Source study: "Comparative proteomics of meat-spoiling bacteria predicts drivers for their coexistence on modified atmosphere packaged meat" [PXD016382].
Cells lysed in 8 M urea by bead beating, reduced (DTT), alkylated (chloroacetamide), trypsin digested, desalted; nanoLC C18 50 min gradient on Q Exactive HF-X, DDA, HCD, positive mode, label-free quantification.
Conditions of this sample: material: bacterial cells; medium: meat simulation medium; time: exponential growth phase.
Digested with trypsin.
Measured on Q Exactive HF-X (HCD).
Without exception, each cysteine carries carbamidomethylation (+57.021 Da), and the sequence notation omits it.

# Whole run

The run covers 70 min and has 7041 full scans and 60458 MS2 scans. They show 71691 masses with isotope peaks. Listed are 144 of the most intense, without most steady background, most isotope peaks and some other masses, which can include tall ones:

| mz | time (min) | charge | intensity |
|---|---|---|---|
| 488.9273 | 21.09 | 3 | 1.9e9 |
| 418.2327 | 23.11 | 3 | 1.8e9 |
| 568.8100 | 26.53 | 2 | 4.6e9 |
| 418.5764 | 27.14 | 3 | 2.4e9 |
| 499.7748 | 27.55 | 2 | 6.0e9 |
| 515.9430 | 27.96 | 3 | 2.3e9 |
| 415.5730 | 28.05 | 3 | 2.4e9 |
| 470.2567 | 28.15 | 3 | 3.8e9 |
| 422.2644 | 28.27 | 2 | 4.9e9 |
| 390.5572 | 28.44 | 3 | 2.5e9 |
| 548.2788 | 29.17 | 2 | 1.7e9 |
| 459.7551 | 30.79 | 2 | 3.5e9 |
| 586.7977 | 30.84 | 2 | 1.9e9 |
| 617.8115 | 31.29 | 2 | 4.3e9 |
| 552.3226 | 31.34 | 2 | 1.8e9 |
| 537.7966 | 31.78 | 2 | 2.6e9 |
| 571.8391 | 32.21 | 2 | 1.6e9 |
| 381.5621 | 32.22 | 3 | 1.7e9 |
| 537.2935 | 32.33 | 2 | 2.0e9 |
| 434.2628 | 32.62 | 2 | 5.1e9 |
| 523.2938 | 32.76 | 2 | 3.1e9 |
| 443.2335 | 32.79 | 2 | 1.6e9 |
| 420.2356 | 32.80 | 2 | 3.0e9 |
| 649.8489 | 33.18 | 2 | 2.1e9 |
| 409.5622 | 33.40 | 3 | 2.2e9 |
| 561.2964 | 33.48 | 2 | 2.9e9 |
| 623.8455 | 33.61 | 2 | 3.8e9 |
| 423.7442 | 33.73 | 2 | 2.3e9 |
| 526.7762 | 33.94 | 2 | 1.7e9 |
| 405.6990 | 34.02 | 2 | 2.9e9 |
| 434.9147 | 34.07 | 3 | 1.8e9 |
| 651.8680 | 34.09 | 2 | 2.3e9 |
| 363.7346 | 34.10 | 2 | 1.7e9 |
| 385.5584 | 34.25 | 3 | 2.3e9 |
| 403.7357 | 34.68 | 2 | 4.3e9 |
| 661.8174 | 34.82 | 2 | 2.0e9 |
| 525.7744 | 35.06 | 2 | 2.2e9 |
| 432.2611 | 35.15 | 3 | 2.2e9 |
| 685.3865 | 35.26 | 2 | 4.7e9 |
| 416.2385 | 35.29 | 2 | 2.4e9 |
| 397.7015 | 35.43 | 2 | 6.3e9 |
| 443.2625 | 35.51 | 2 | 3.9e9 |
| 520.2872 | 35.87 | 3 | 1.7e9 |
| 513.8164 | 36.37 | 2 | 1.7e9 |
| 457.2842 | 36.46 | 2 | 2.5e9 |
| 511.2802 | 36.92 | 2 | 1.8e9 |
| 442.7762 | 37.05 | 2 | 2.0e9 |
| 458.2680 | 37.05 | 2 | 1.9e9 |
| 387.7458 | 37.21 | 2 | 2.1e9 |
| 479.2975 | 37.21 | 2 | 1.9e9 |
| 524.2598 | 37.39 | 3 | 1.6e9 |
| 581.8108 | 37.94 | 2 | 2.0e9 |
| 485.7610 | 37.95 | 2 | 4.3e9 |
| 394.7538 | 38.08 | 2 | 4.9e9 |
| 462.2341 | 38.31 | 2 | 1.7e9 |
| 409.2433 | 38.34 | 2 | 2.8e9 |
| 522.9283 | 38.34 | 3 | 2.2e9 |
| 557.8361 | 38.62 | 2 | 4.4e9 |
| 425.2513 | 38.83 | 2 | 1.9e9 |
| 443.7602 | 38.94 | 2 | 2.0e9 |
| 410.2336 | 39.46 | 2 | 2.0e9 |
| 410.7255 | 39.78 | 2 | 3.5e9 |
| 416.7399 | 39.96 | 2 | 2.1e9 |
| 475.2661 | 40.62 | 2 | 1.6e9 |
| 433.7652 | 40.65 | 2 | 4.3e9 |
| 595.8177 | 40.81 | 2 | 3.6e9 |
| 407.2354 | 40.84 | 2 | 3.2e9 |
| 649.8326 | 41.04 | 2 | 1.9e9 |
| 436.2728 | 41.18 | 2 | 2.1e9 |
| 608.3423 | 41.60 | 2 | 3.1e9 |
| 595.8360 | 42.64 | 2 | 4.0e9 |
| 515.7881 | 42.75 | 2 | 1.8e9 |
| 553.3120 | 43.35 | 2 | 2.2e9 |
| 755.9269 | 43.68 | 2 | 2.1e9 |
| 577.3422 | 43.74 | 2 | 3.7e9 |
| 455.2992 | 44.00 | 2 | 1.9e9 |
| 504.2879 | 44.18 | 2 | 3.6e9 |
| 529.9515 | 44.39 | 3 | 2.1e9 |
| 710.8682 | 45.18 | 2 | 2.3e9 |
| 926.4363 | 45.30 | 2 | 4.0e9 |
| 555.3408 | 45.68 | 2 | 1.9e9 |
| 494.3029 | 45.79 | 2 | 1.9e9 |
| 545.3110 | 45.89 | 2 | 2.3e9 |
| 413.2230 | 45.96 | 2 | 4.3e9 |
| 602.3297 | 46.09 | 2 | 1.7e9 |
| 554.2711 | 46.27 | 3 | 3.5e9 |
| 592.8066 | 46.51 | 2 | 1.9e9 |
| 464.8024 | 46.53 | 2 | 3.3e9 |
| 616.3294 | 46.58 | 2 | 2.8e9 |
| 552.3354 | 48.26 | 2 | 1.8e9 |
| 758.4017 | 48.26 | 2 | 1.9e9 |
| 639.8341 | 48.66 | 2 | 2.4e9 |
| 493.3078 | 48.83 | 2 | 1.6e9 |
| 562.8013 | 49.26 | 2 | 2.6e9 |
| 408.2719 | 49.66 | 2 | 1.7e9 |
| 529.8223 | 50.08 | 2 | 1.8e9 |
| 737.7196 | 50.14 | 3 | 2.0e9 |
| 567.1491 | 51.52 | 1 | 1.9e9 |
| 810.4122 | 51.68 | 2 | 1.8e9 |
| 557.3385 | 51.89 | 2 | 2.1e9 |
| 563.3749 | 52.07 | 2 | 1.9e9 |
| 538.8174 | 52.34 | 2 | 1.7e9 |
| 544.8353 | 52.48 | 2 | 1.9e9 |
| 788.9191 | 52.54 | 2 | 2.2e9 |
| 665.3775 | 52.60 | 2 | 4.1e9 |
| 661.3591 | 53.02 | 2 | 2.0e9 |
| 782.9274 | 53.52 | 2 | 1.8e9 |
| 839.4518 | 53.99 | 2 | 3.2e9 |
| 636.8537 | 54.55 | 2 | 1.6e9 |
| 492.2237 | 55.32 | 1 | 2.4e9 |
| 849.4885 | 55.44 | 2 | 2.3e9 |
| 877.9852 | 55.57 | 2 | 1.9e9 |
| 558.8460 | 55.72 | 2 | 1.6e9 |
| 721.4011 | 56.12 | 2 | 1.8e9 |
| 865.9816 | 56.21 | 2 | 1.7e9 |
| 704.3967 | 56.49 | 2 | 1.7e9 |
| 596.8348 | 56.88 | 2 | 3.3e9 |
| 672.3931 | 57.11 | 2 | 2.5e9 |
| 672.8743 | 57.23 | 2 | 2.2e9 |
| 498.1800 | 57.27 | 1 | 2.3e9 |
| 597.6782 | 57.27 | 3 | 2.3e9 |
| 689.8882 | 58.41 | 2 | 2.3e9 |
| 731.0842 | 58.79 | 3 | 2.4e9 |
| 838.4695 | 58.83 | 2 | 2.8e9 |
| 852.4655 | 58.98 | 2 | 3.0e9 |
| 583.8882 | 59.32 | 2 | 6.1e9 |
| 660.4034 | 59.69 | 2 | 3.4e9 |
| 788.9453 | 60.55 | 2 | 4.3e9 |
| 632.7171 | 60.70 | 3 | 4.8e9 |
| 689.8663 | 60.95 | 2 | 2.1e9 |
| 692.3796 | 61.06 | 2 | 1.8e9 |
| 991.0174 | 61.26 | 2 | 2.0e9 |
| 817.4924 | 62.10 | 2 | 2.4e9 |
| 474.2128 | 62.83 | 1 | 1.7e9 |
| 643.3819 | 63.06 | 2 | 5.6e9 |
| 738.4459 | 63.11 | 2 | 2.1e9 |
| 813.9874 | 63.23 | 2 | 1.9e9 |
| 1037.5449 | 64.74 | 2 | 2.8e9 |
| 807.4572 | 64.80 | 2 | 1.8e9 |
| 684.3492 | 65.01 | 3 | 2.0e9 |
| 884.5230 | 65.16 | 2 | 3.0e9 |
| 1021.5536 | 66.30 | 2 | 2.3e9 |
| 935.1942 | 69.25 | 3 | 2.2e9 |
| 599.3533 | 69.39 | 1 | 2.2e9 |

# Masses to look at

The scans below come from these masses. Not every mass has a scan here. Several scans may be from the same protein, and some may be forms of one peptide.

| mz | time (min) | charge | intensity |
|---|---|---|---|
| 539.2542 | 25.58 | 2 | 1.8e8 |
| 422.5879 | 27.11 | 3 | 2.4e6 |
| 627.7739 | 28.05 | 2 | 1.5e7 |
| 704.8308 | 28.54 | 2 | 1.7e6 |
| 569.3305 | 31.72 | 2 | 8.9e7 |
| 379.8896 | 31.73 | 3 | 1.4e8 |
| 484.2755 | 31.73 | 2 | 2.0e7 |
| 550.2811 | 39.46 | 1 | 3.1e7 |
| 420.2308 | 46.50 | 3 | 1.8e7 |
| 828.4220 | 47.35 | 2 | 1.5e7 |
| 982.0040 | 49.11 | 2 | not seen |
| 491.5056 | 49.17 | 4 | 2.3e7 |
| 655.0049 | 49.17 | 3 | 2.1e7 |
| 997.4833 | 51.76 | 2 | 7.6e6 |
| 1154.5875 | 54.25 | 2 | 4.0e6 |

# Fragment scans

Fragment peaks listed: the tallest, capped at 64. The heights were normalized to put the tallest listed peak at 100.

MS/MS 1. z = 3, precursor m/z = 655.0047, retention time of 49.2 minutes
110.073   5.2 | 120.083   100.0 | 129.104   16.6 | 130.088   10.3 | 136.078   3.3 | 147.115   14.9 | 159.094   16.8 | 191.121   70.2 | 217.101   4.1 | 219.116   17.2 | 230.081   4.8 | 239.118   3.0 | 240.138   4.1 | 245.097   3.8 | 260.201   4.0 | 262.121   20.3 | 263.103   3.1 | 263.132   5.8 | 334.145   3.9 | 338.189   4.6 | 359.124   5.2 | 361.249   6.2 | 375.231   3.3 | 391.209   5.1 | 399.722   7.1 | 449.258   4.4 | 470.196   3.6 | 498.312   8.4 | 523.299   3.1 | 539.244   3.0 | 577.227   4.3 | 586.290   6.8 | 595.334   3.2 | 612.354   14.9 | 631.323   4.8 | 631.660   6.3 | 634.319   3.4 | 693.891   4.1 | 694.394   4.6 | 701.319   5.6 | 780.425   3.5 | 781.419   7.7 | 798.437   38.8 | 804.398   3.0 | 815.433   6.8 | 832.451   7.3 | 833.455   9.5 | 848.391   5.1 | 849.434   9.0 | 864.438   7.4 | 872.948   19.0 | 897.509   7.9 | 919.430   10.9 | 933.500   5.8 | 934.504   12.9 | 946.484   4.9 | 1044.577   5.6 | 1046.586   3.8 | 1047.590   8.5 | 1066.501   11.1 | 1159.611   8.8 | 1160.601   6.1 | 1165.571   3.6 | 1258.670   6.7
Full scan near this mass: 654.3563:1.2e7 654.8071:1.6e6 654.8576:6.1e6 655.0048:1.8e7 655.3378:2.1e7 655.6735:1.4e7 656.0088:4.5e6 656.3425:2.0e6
Peptide: AFDNEKVDFVWNHTIK
Est. probability: 99%
From: Thioredoxin reductase (trxB, A0A1D2LGG2)
What each peak is: 147.115: y(1) +K | 260.201: y(2) +I | 361.249: y(3) +T | 498.312: y(4) +H | 612.354: y(5) +N | 798.437: y(6) +W | 399.722: y(6)^2+ | 897.509: y(7) +V | 449.258: y(7)^2+ | 1044.577: y(8) +F | 1159.611: y(9) +D | 1258.670: y(10) +V | 693.891: y(11)^2+ +K | 815.433: y(13)^2+ +NE | 872.948: y(14)^2+ +D | 946.484: y(15)^2+ +F | 631.323: y(15)^3+ | 219.116: b(2) +AF | 334.145: b(3) +D | 577.227: b(5) +NE | 804.398: b(7) +KV | 919.430: b(8) +D | 1066.501: b(9) +F | 1165.571: b(10) +V | 129.104: y(1)-H2O | 130.088: y(1)-NH3 | 595.334: y(5)-NH3 | 780.425: y(6)-H2O | 781.419: y(6)-NH3 | 391.209: y(6)-NH3^2+ | 864.438: y(14)-NH3^2+ | 191.121: a(2) | 230.081: internal DN | 239.118: internal HT | 359.124: internal DNE | 539.244: internal WNHT | 110.073: imm(H) | 120.083: imm(F) | 159.094: imm(W) | 631.660: y(15)^3+ M+1 | 694.394: y(11)^2+ M+1
Probably mixed in: FNLTSQEILDK (2+), giving 262.121: b(2) | 375.231: y(3) | 832.451: y(7) | 933.500: y(8) | 1046.586: y(9)

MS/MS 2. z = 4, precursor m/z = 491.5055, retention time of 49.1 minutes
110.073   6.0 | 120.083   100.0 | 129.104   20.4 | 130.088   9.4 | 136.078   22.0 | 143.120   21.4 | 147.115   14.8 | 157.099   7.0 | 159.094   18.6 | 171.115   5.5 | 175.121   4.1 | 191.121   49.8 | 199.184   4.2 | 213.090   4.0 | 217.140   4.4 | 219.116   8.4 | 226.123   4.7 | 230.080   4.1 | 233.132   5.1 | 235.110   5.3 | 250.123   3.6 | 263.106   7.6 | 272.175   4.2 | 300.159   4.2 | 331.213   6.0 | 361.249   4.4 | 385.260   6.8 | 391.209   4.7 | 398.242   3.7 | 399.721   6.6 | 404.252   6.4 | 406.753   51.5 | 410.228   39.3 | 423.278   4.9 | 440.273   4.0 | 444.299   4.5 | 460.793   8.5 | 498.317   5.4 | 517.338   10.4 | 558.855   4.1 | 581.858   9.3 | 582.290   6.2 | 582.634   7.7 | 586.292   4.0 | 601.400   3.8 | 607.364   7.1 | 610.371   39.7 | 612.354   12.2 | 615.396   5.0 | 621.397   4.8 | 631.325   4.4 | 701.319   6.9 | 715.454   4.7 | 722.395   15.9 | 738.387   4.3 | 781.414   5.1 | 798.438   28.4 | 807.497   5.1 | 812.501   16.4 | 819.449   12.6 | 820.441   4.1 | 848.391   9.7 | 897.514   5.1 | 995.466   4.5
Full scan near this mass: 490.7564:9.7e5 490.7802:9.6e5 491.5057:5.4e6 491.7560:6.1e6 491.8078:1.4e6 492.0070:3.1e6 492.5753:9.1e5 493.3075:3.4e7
The same neutral mass as scan 1, in a different charge state and at about the same time. The peaks in common include that scan's b(2), y(1), y(3), y(5), y(6), y(6)^2+, y(7) and y(15)^3+.
Peptide: AFDNEKVDFVWNHTIK
Est. probability: 90%
From: Thioredoxin reductase (trxB, A0A1D2LGG2)
What each peak is: 147.115: y(1) +K | 361.249: y(3) +TI | 612.354: y(5) +NH | 798.438: y(6) +W | 399.721: y(6)^2+ | 897.514: y(7) +V | 631.325: y(15)^3+ | 219.116: b(2) +AF | 129.104: y(1)-H2O | 130.088: y(1)-NH3 | 781.414: y(6)-NH3 | 391.209: y(6)-NH3^2+ | 191.121: a(2) | 110.073: imm(H) | 120.083: imm(F) | 159.094: imm(W)

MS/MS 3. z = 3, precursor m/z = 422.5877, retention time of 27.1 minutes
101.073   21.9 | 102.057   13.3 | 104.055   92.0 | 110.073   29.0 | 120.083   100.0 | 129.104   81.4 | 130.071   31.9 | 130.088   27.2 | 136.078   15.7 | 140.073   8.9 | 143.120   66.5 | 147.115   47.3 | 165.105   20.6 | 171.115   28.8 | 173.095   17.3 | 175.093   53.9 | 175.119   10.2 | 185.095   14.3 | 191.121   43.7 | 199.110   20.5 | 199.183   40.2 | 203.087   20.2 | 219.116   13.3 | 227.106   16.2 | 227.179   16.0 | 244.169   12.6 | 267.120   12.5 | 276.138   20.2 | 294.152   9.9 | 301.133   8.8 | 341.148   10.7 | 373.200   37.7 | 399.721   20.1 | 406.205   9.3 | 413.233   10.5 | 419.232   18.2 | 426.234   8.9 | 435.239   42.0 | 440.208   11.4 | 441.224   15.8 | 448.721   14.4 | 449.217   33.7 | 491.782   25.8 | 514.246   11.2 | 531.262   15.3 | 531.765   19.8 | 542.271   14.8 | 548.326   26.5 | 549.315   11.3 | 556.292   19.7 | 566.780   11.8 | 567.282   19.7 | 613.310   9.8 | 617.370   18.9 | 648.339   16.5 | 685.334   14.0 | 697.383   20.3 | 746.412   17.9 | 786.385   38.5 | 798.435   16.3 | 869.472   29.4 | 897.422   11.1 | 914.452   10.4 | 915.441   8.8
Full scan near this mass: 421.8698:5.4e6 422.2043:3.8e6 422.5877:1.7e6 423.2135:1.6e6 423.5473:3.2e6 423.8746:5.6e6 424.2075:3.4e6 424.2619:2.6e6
Peptide: AVIIATGAEHRK
Est. probability: 99%
From: Thioredoxin reductase (trxB, A0A1D2LGG2)
What each peak is: 147.115: y(1) +K | 697.383: y(6) | 798.435: y(7) +T | 399.721: y(7)^2+ | 869.472: y(8) +A | 435.239: y(8)^2+ | 491.782: y(9)^2+ +I | 548.326: y(10)^2+ +I | 171.115: b(2) +AV | 129.104: y(1)-H2O | 130.088: y(1)-NH3 | 426.234: y(8)-H2O^2+ | 143.120: a(2) | 102.057: imm(E) | 110.073: imm(H)
Probably mixed in: MAFQTEHSNAK (3+), giving 203.087: b(2) | 419.232: y(4) | 556.292: y(5) | 685.334: y(6) | 786.385: y(7) | 914.452: y(8)

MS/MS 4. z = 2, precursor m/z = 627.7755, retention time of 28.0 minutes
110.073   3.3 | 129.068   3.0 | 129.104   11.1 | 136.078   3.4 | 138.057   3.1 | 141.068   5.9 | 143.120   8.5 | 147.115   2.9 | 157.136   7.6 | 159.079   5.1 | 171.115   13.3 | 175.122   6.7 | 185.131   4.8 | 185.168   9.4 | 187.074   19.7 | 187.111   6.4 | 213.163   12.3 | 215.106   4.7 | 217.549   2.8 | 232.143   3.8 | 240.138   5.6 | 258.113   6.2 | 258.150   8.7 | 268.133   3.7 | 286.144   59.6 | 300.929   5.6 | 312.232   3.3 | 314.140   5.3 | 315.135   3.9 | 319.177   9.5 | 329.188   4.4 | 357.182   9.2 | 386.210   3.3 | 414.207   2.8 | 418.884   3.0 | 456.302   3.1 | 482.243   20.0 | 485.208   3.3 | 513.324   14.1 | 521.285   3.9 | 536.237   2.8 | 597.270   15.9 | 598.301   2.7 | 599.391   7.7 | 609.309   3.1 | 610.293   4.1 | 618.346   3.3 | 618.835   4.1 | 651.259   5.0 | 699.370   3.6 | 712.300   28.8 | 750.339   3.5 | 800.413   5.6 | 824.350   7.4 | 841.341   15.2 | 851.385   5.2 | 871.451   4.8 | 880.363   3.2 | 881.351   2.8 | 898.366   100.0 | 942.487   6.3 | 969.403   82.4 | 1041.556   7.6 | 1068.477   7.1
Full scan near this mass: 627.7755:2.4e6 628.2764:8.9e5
Peptide: ADVAGEDDYSGR
Est. probability: 99%
From: Thioredoxin reductase (trxB, A0A1D2LGG2)
What each peak is: 175.122: y(1) +R | 232.143: y(2) +G | 319.177: y(3) +S | 482.243: y(4) +Y | 597.270: y(5) +D | 712.300: y(6) +D | 841.341: y(7) +E | 898.366: y(8) +G | 969.403: y(9) +A | 485.208: y(9)^2+ | 1068.477: y(10) +V | 187.074: b(2) +AD | 286.144: b(3) +V | 357.182: b(4) +A | 414.207: b(5) +G | 880.363: y(8)-H2O | 268.133: b(3)-H2O | 159.079: a(2) | 258.150: a(3) | 329.188: a(4) | 386.210: a(5) | 129.068: internal AG | 143.120: internal VA-CO | 171.115: internal VA | 187.111: internal DV-CO | 215.106: internal DV | 258.113: internal AGE | 136.078: imm(Y)
Probably mixed in: VIVAATTGGHTAR (2+), giving 213.163: b(2) | 312.232: b(3) | 800.413: y(8) | 871.451: y(9) | 942.487: y(10) | 1041.556: y(11)

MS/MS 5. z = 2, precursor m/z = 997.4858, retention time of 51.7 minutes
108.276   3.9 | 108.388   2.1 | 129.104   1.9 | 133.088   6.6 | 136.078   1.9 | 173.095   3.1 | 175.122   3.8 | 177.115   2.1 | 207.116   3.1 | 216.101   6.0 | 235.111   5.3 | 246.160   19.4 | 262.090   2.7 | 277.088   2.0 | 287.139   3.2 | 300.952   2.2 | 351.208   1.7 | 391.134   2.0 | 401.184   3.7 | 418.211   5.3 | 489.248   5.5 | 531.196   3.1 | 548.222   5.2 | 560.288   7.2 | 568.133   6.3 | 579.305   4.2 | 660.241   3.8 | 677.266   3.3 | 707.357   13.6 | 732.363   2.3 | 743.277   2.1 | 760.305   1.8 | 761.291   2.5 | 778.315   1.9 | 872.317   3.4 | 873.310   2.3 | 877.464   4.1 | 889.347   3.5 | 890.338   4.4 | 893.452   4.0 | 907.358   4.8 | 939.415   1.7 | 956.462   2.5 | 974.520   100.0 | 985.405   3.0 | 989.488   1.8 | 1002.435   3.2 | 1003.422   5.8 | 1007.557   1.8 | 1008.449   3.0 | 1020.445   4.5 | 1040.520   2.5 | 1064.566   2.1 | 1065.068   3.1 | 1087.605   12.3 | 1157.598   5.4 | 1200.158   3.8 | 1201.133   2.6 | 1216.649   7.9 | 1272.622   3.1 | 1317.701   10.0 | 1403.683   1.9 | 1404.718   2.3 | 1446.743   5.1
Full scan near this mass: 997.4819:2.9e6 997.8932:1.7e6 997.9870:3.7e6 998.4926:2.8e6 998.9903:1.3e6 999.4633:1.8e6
Peptide: TNANM(ox)ETEIPGIFAAGDAR
Est. probability: 99%
From: Thioredoxin reductase (trxB, A0A1D2LGG2)
What each peak is: 175.122: y(1) +R | 246.160: y(2) +A | 418.211: y(4) +GD | 489.248: y(5) +A | 560.288: y(6) +A | 707.357: y(7) +F | 877.464: y(9) +GI | 974.520: y(10) +P | 1087.605: y(11) +I | 1216.649: y(12) +E | 1317.701: y(13) +T | 1446.743: y(14) +E | 216.101: b(2) +TN | 287.139: b(3) +A | 401.184: b(4) +N | 548.222: b(5) +M(ox) | 677.266: b(6) +E | 778.315: b(7) +T | 907.358: b(8) +E | 1020.445: b(9) +I | 531.196: b(5)-NH3 | 660.241: b(6)-NH3 | 760.305: b(7)-H2O | 761.291: b(7)-NH3 | 889.347: b(8)-H2O | 890.338: b(8)-NH3 | 1002.435: b(9)-H2O | 1003.422: b(9)-NH3 | 262.090: internal NM(ox) | 277.088: internal M(ox)E | 391.134: internal NM(ox)E

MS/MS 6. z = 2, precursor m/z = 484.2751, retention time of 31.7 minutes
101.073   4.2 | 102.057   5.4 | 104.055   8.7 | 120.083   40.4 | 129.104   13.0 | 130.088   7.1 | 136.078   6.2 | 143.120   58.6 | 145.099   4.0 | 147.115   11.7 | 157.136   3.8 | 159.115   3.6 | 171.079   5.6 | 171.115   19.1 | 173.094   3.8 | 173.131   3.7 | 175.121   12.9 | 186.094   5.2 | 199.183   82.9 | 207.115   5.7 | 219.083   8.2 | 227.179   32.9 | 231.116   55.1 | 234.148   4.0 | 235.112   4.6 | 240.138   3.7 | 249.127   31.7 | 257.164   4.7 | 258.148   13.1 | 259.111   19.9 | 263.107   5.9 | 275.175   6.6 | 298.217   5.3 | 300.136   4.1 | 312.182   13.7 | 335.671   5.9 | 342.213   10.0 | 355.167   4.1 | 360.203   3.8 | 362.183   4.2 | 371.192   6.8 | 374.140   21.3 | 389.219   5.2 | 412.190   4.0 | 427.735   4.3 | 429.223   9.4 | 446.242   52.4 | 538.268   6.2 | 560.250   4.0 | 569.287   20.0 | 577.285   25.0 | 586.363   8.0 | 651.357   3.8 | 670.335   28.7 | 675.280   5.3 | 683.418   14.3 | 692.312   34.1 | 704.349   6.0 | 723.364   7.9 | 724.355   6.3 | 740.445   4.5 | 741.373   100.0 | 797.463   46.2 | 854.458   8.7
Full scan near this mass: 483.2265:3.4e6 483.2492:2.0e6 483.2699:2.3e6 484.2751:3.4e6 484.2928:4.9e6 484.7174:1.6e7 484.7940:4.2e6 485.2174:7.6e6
Peptide: IIATGAEHR
Est. probability: 99%
From: Thioredoxin reductase (trxB, A0A1D2LGG2)
What each peak is: 175.121: y(1) +R | 312.182: y(2) +H | 569.287: y(5) +GAE | 670.335: y(6) +T | 335.671: y(6)^2+ | 741.373: y(7) +A | 371.192: y(7)^2+ | 854.458: y(8) +I | 427.735: y(8)^2+ | 227.179: b(2) +II | 298.217: b(3) +A | 723.364: y(7)-H2O | 362.183: y(7)-H2O^2+ | 199.183: a(2) | 102.057: imm(E)

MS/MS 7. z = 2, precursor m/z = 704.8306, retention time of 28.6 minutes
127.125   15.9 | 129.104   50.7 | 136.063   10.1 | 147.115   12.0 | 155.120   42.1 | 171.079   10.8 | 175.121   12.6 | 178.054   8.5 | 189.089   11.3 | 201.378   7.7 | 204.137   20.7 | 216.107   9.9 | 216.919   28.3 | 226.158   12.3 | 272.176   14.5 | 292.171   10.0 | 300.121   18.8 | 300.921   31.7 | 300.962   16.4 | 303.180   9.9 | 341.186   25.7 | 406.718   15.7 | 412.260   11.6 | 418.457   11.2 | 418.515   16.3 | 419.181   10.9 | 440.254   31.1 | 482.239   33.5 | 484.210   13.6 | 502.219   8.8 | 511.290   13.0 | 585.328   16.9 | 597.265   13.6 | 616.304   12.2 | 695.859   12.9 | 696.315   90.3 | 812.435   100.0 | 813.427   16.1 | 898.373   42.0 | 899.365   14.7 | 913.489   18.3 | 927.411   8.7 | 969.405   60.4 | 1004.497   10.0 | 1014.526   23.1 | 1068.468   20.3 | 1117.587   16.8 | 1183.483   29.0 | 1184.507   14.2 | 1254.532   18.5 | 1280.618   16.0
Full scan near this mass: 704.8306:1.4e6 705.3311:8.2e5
Relative to scan 4, this peptide measures about 154.11 Da heavier. Shared peaks include scan 4's y(1), y(4), y(5), y(8), y(9) and y(10). Shifted by that mass: that scan's b(2) to 341.186 (b(3) here), b(3) to 440.254 (b(4) here), b(4) to 511.290 (b(5) here).
Peptide: (+26)-KADVAGEDDYSGR
Est. probability: 90%
From: Thioredoxin reductase (trxB, A0A1D2LGG2)
What each peak is: 175.121: y(1) +R | 482.239: y(4) +YSG | 597.265: y(5) +D | 898.373: y(8) +GED | 969.405: y(9) +A | 1068.468: y(10) +V | 1183.483: y(11) +D | 1254.532: y(12) +A | 155.120: b(1) +(+26)-K | 226.158: b(2) +A | 341.186: b(3) +D | 440.254: b(4) +V | 511.290: b(5) +A | 927.411: b(9) | 127.125: a(1) | 412.260: a(4) | 696.315: prec-NH3^2+

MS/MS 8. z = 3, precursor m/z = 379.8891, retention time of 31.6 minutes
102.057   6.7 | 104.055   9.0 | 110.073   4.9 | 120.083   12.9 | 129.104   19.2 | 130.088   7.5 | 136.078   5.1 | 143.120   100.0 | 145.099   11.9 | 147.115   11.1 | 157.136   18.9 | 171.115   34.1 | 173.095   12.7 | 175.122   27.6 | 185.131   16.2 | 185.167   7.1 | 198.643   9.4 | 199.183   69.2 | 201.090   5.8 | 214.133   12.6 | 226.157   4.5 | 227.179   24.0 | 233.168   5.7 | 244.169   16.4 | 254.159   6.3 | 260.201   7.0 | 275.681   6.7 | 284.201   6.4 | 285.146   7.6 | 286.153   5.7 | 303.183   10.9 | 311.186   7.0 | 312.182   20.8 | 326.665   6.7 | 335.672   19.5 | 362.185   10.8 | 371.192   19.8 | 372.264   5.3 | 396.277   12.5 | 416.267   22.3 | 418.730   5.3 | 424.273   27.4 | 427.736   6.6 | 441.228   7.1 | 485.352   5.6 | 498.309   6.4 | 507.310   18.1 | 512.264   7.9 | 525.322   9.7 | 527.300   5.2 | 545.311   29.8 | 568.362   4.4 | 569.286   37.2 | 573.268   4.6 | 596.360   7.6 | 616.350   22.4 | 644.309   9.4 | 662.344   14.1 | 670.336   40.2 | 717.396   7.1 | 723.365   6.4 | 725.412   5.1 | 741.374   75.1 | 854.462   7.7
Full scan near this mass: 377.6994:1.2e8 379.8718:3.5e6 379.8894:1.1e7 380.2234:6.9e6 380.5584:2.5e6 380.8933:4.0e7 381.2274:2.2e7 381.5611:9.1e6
Compared with scan 3, this peptide measures about 128.10 Da lighter. Recurring here: that scan's b(2). Moved by the same mass, divided by the ion's charge: scan 3's y(6) to 569.286 (y(5) here), y(7) to 670.336 (y(6) here), y(7)^2+ to 335.672 (y(6)^2+ here), y(8) to 741.374 (y(7) here), y(8)^2+ to 371.192 (y(7)^2+ here).
Peptide: AVIIATGAEHR
Est. probability: 99%
From: Thioredoxin reductase (trxB, A0A1D2LGG2)
What each peak is: 175.122: y(1) +R | 312.182: y(2) +H | 441.228: y(3) +E | 512.264: y(4) +A | 569.286: y(5) +G | 285.146: y(5)^2+ | 670.336: y(6) +T | 335.672: y(6)^2+ | 741.374: y(7) +A | 371.192: y(7)^2+ | 854.462: y(8) +I | 427.736: y(8)^2+ | 171.115: b(2) +AV | 284.201: b(3) +I | 326.665: y(6)-H2O^2+ | 723.365: y(7)-H2O | 362.185: y(7)-H2O^2+ | 418.730: y(8)-H2O^2+ | 143.120: a(2) | 145.099: internal AT-CO | 157.136: internal IA-CO | 173.095: internal AT | 185.131: internal IA | 199.183: internal II-CO | 201.090: internal AE | 227.179: internal II | 102.057: imm(E) | 110.073: imm(H)

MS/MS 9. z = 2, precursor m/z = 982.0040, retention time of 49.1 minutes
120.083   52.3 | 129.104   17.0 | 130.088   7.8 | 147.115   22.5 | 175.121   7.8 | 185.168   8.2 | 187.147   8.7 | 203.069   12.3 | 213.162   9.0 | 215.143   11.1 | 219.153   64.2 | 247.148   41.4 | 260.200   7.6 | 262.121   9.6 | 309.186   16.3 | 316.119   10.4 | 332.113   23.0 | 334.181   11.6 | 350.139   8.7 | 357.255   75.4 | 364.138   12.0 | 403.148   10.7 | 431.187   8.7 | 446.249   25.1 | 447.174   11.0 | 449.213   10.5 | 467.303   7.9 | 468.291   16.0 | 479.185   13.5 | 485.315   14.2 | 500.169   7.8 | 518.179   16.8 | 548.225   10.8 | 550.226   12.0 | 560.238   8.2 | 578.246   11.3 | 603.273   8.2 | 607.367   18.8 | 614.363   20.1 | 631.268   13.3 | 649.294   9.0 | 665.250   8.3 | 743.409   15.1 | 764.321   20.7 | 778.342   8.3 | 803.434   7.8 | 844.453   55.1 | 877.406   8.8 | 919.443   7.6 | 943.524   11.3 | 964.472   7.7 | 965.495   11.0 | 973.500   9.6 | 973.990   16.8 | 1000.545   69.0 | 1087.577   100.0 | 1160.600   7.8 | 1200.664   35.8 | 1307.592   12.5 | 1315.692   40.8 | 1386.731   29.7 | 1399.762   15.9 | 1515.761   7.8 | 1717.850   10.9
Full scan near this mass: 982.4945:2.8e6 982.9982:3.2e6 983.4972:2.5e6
Peptide: AFDNEKVDFVWNHTIK
Est. probability: 60%
Alternatives: none of these (40%)
From: Thioredoxin reductase (trxB, A0A1D2LGG2), if the peptide is right
What each peak is: 147.115: y(1) +K | 260.200: y(2) +I | 1386.731: y(11) | 130.088: y(1)-NH3 | 120.083: imm(F)

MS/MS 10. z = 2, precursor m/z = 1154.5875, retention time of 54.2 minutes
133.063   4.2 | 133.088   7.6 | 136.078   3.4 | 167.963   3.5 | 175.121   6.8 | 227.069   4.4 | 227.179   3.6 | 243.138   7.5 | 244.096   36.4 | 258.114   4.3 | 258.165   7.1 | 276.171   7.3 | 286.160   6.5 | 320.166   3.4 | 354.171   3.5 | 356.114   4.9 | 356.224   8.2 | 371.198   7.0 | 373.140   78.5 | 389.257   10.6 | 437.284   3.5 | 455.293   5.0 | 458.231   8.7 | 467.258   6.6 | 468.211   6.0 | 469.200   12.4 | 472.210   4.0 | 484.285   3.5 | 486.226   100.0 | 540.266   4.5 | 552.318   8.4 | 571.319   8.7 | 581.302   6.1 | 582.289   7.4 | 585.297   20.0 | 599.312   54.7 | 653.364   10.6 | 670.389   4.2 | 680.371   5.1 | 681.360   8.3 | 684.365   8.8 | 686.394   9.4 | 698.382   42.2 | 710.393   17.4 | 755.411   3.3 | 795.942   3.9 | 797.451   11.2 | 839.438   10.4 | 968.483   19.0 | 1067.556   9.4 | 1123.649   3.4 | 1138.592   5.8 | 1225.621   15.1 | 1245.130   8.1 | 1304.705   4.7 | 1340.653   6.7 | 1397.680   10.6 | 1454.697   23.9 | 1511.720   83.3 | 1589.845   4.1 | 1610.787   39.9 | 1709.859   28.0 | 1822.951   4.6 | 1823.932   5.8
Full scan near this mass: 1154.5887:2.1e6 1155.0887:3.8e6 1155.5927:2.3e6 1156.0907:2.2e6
Peptide: DQELIVVGGGDSAVEEGTYLTR
Est. probability: 99%
From: Thioredoxin reductase (trxB, A0A1D2LGG2)
What each peak is: 175.121: y(1) +R | 276.171: y(2) +T | 389.257: y(3) +L | 552.318: y(4) +Y | 710.393: y(6) +GT | 839.438: y(7) +E | 968.483: y(8) +E | 1067.556: y(9) +V | 1138.592: y(10) +A | 1225.621: y(11) +S | 1340.653: y(12) +D | 1397.680: y(13) +G | 1454.697: y(14) +G | 1511.720: y(15) +G | 1610.787: y(16) +V | 1709.859: y(17) +V | 1822.951: y(18) +I | 244.096: b(2) +DQ | 373.140: b(3) +E | 486.226: b(4) +L | 599.312: b(5) +I | 698.382: b(6) +V | 797.451: b(7) +V | 227.069: b(2)-NH3 | 356.114: b(3)-NH3 | 468.211: b(4)-H2O | 469.200: b(4)-NH3 | 581.302: b(5)-H2O | 582.289: b(5)-NH3 | 680.371: b(6)-H2O | 681.360: b(6)-NH3 | 458.231: a(4) | 571.319: a(5) | 670.389: a(6) | 227.179: internal LI | 243.138: internal EL | 258.114: internal QE | 356.224: internal ELI | 371.198: internal QEL | 455.293: internal ELIV | 484.285: internal QELI | 136.078: imm(Y)

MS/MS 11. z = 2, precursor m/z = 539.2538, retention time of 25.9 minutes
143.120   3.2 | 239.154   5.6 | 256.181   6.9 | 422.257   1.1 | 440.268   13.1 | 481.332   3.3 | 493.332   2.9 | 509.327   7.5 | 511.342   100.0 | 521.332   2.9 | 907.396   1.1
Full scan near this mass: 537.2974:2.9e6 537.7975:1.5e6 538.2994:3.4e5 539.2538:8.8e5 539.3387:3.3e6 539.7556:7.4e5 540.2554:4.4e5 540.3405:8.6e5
Peptide: GIEDHDTYK
Est. probability: 60%
Alternatives: none of these (40%)
From: Thioredoxin reductase (trxB, A0A1D2LGG2), if the peptide is right
What each peak is: 907.396: y(7) | 143.120: a(2)

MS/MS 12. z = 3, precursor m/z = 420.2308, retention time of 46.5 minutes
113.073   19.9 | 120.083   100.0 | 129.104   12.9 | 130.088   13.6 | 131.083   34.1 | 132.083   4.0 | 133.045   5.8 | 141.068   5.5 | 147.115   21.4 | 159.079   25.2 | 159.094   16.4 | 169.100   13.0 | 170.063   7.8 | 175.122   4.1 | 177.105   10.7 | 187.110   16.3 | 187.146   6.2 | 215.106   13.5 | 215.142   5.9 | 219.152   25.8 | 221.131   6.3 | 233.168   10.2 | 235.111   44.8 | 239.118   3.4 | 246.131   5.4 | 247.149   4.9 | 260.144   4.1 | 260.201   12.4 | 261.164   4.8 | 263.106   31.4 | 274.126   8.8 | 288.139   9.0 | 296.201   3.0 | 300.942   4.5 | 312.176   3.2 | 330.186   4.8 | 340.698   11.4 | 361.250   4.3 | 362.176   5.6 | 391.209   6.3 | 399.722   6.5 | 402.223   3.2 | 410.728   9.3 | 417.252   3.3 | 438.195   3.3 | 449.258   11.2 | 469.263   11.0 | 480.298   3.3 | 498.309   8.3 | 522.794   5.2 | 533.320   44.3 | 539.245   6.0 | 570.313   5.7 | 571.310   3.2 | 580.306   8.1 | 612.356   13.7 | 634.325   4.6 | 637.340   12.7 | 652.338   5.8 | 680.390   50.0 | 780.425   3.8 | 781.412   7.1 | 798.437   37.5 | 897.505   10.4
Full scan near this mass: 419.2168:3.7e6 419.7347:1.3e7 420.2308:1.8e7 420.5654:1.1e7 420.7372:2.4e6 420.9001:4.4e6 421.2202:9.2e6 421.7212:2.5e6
Compared with scan 1, this peptide measures about 704.32 Da lighter. The peaks in common include scan 1's y(2), y(3), y(4), y(5), y(6), y(6)^2+, y(7) and y(7)^2+. Moved by the same mass: that scan's b(8) to 215.106 (b(2) here), b(9) to 362.176 (b(3) here).
Peptide: VDFVWNHTIK
Est. probability: 99%
From: Thioredoxin reductase (trxB, A0A1D2LGG2)
What each peak is: 147.115: y(1) +K | 260.201: y(2) +I | 361.250: y(3) +T | 498.309: y(4) +H | 612.356: y(5) +N | 798.437: y(6) +W | 399.722: y(6)^2+ | 897.505: y(7) +V | 449.258: y(7)^2+ | 522.794: y(8)^2+ +F | 580.306: y(9)^2+ +D | 215.106: b(2) +VD | 362.176: b(3) +F | 129.104: y(1)-H2O | 130.088: y(1)-NH3 | 480.298: y(4)-H2O | 780.425: y(6)-H2O | 781.412: y(6)-NH3 | 391.209: y(6)-NH3^2+ | 187.110: a(2) | 438.195: internal WNH | 539.245: internal WNHT | 120.083: imm(F) | 159.094: imm(W)

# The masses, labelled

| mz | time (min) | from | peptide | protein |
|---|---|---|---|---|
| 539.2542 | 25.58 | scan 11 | GIEDHDTYK (uncertain) | trxB, if the peptide is right |
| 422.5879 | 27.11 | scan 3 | AVIIATGAEHRK | trxB |
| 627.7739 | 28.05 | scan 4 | ADVAGEDDYSGR | trxB |
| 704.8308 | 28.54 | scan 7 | (+26)-KADVAGEDDYSGR | trxB |
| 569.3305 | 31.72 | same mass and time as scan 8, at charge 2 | AVIIATGAEHR | trxB |
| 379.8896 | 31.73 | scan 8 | AVIIATGAEHR | trxB |
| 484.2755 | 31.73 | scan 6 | IIATGAEHR | trxB |
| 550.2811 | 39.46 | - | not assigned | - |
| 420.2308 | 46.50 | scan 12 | VDFVWNHTIK | trxB |
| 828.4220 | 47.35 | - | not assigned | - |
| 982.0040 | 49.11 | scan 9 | AFDNEKVDFVWNHTIK (uncertain) | trxB, if the peptide is right |
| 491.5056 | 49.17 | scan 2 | AFDNEKVDFVWNHTIK | trxB |
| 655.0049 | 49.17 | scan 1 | AFDNEKVDFVWNHTIK | trxB |
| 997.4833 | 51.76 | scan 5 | TNANM(ox)ETEIPGIFAAGDAR | trxB |
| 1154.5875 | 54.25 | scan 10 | DQELIVVGGGDSAVEEGTYLTR | trxB |

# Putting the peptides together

- Scans 1, 2, 3, 4, 5, 6, 7, 8, 10 and 12: 9 peptides of Thioredoxin reductase (trxB, A0A1D2LGG2). These scans cover residues 108-131, 146-167, 191-206 and 263-281 of its 319 residues. Scans 9 and 11 may belong here too.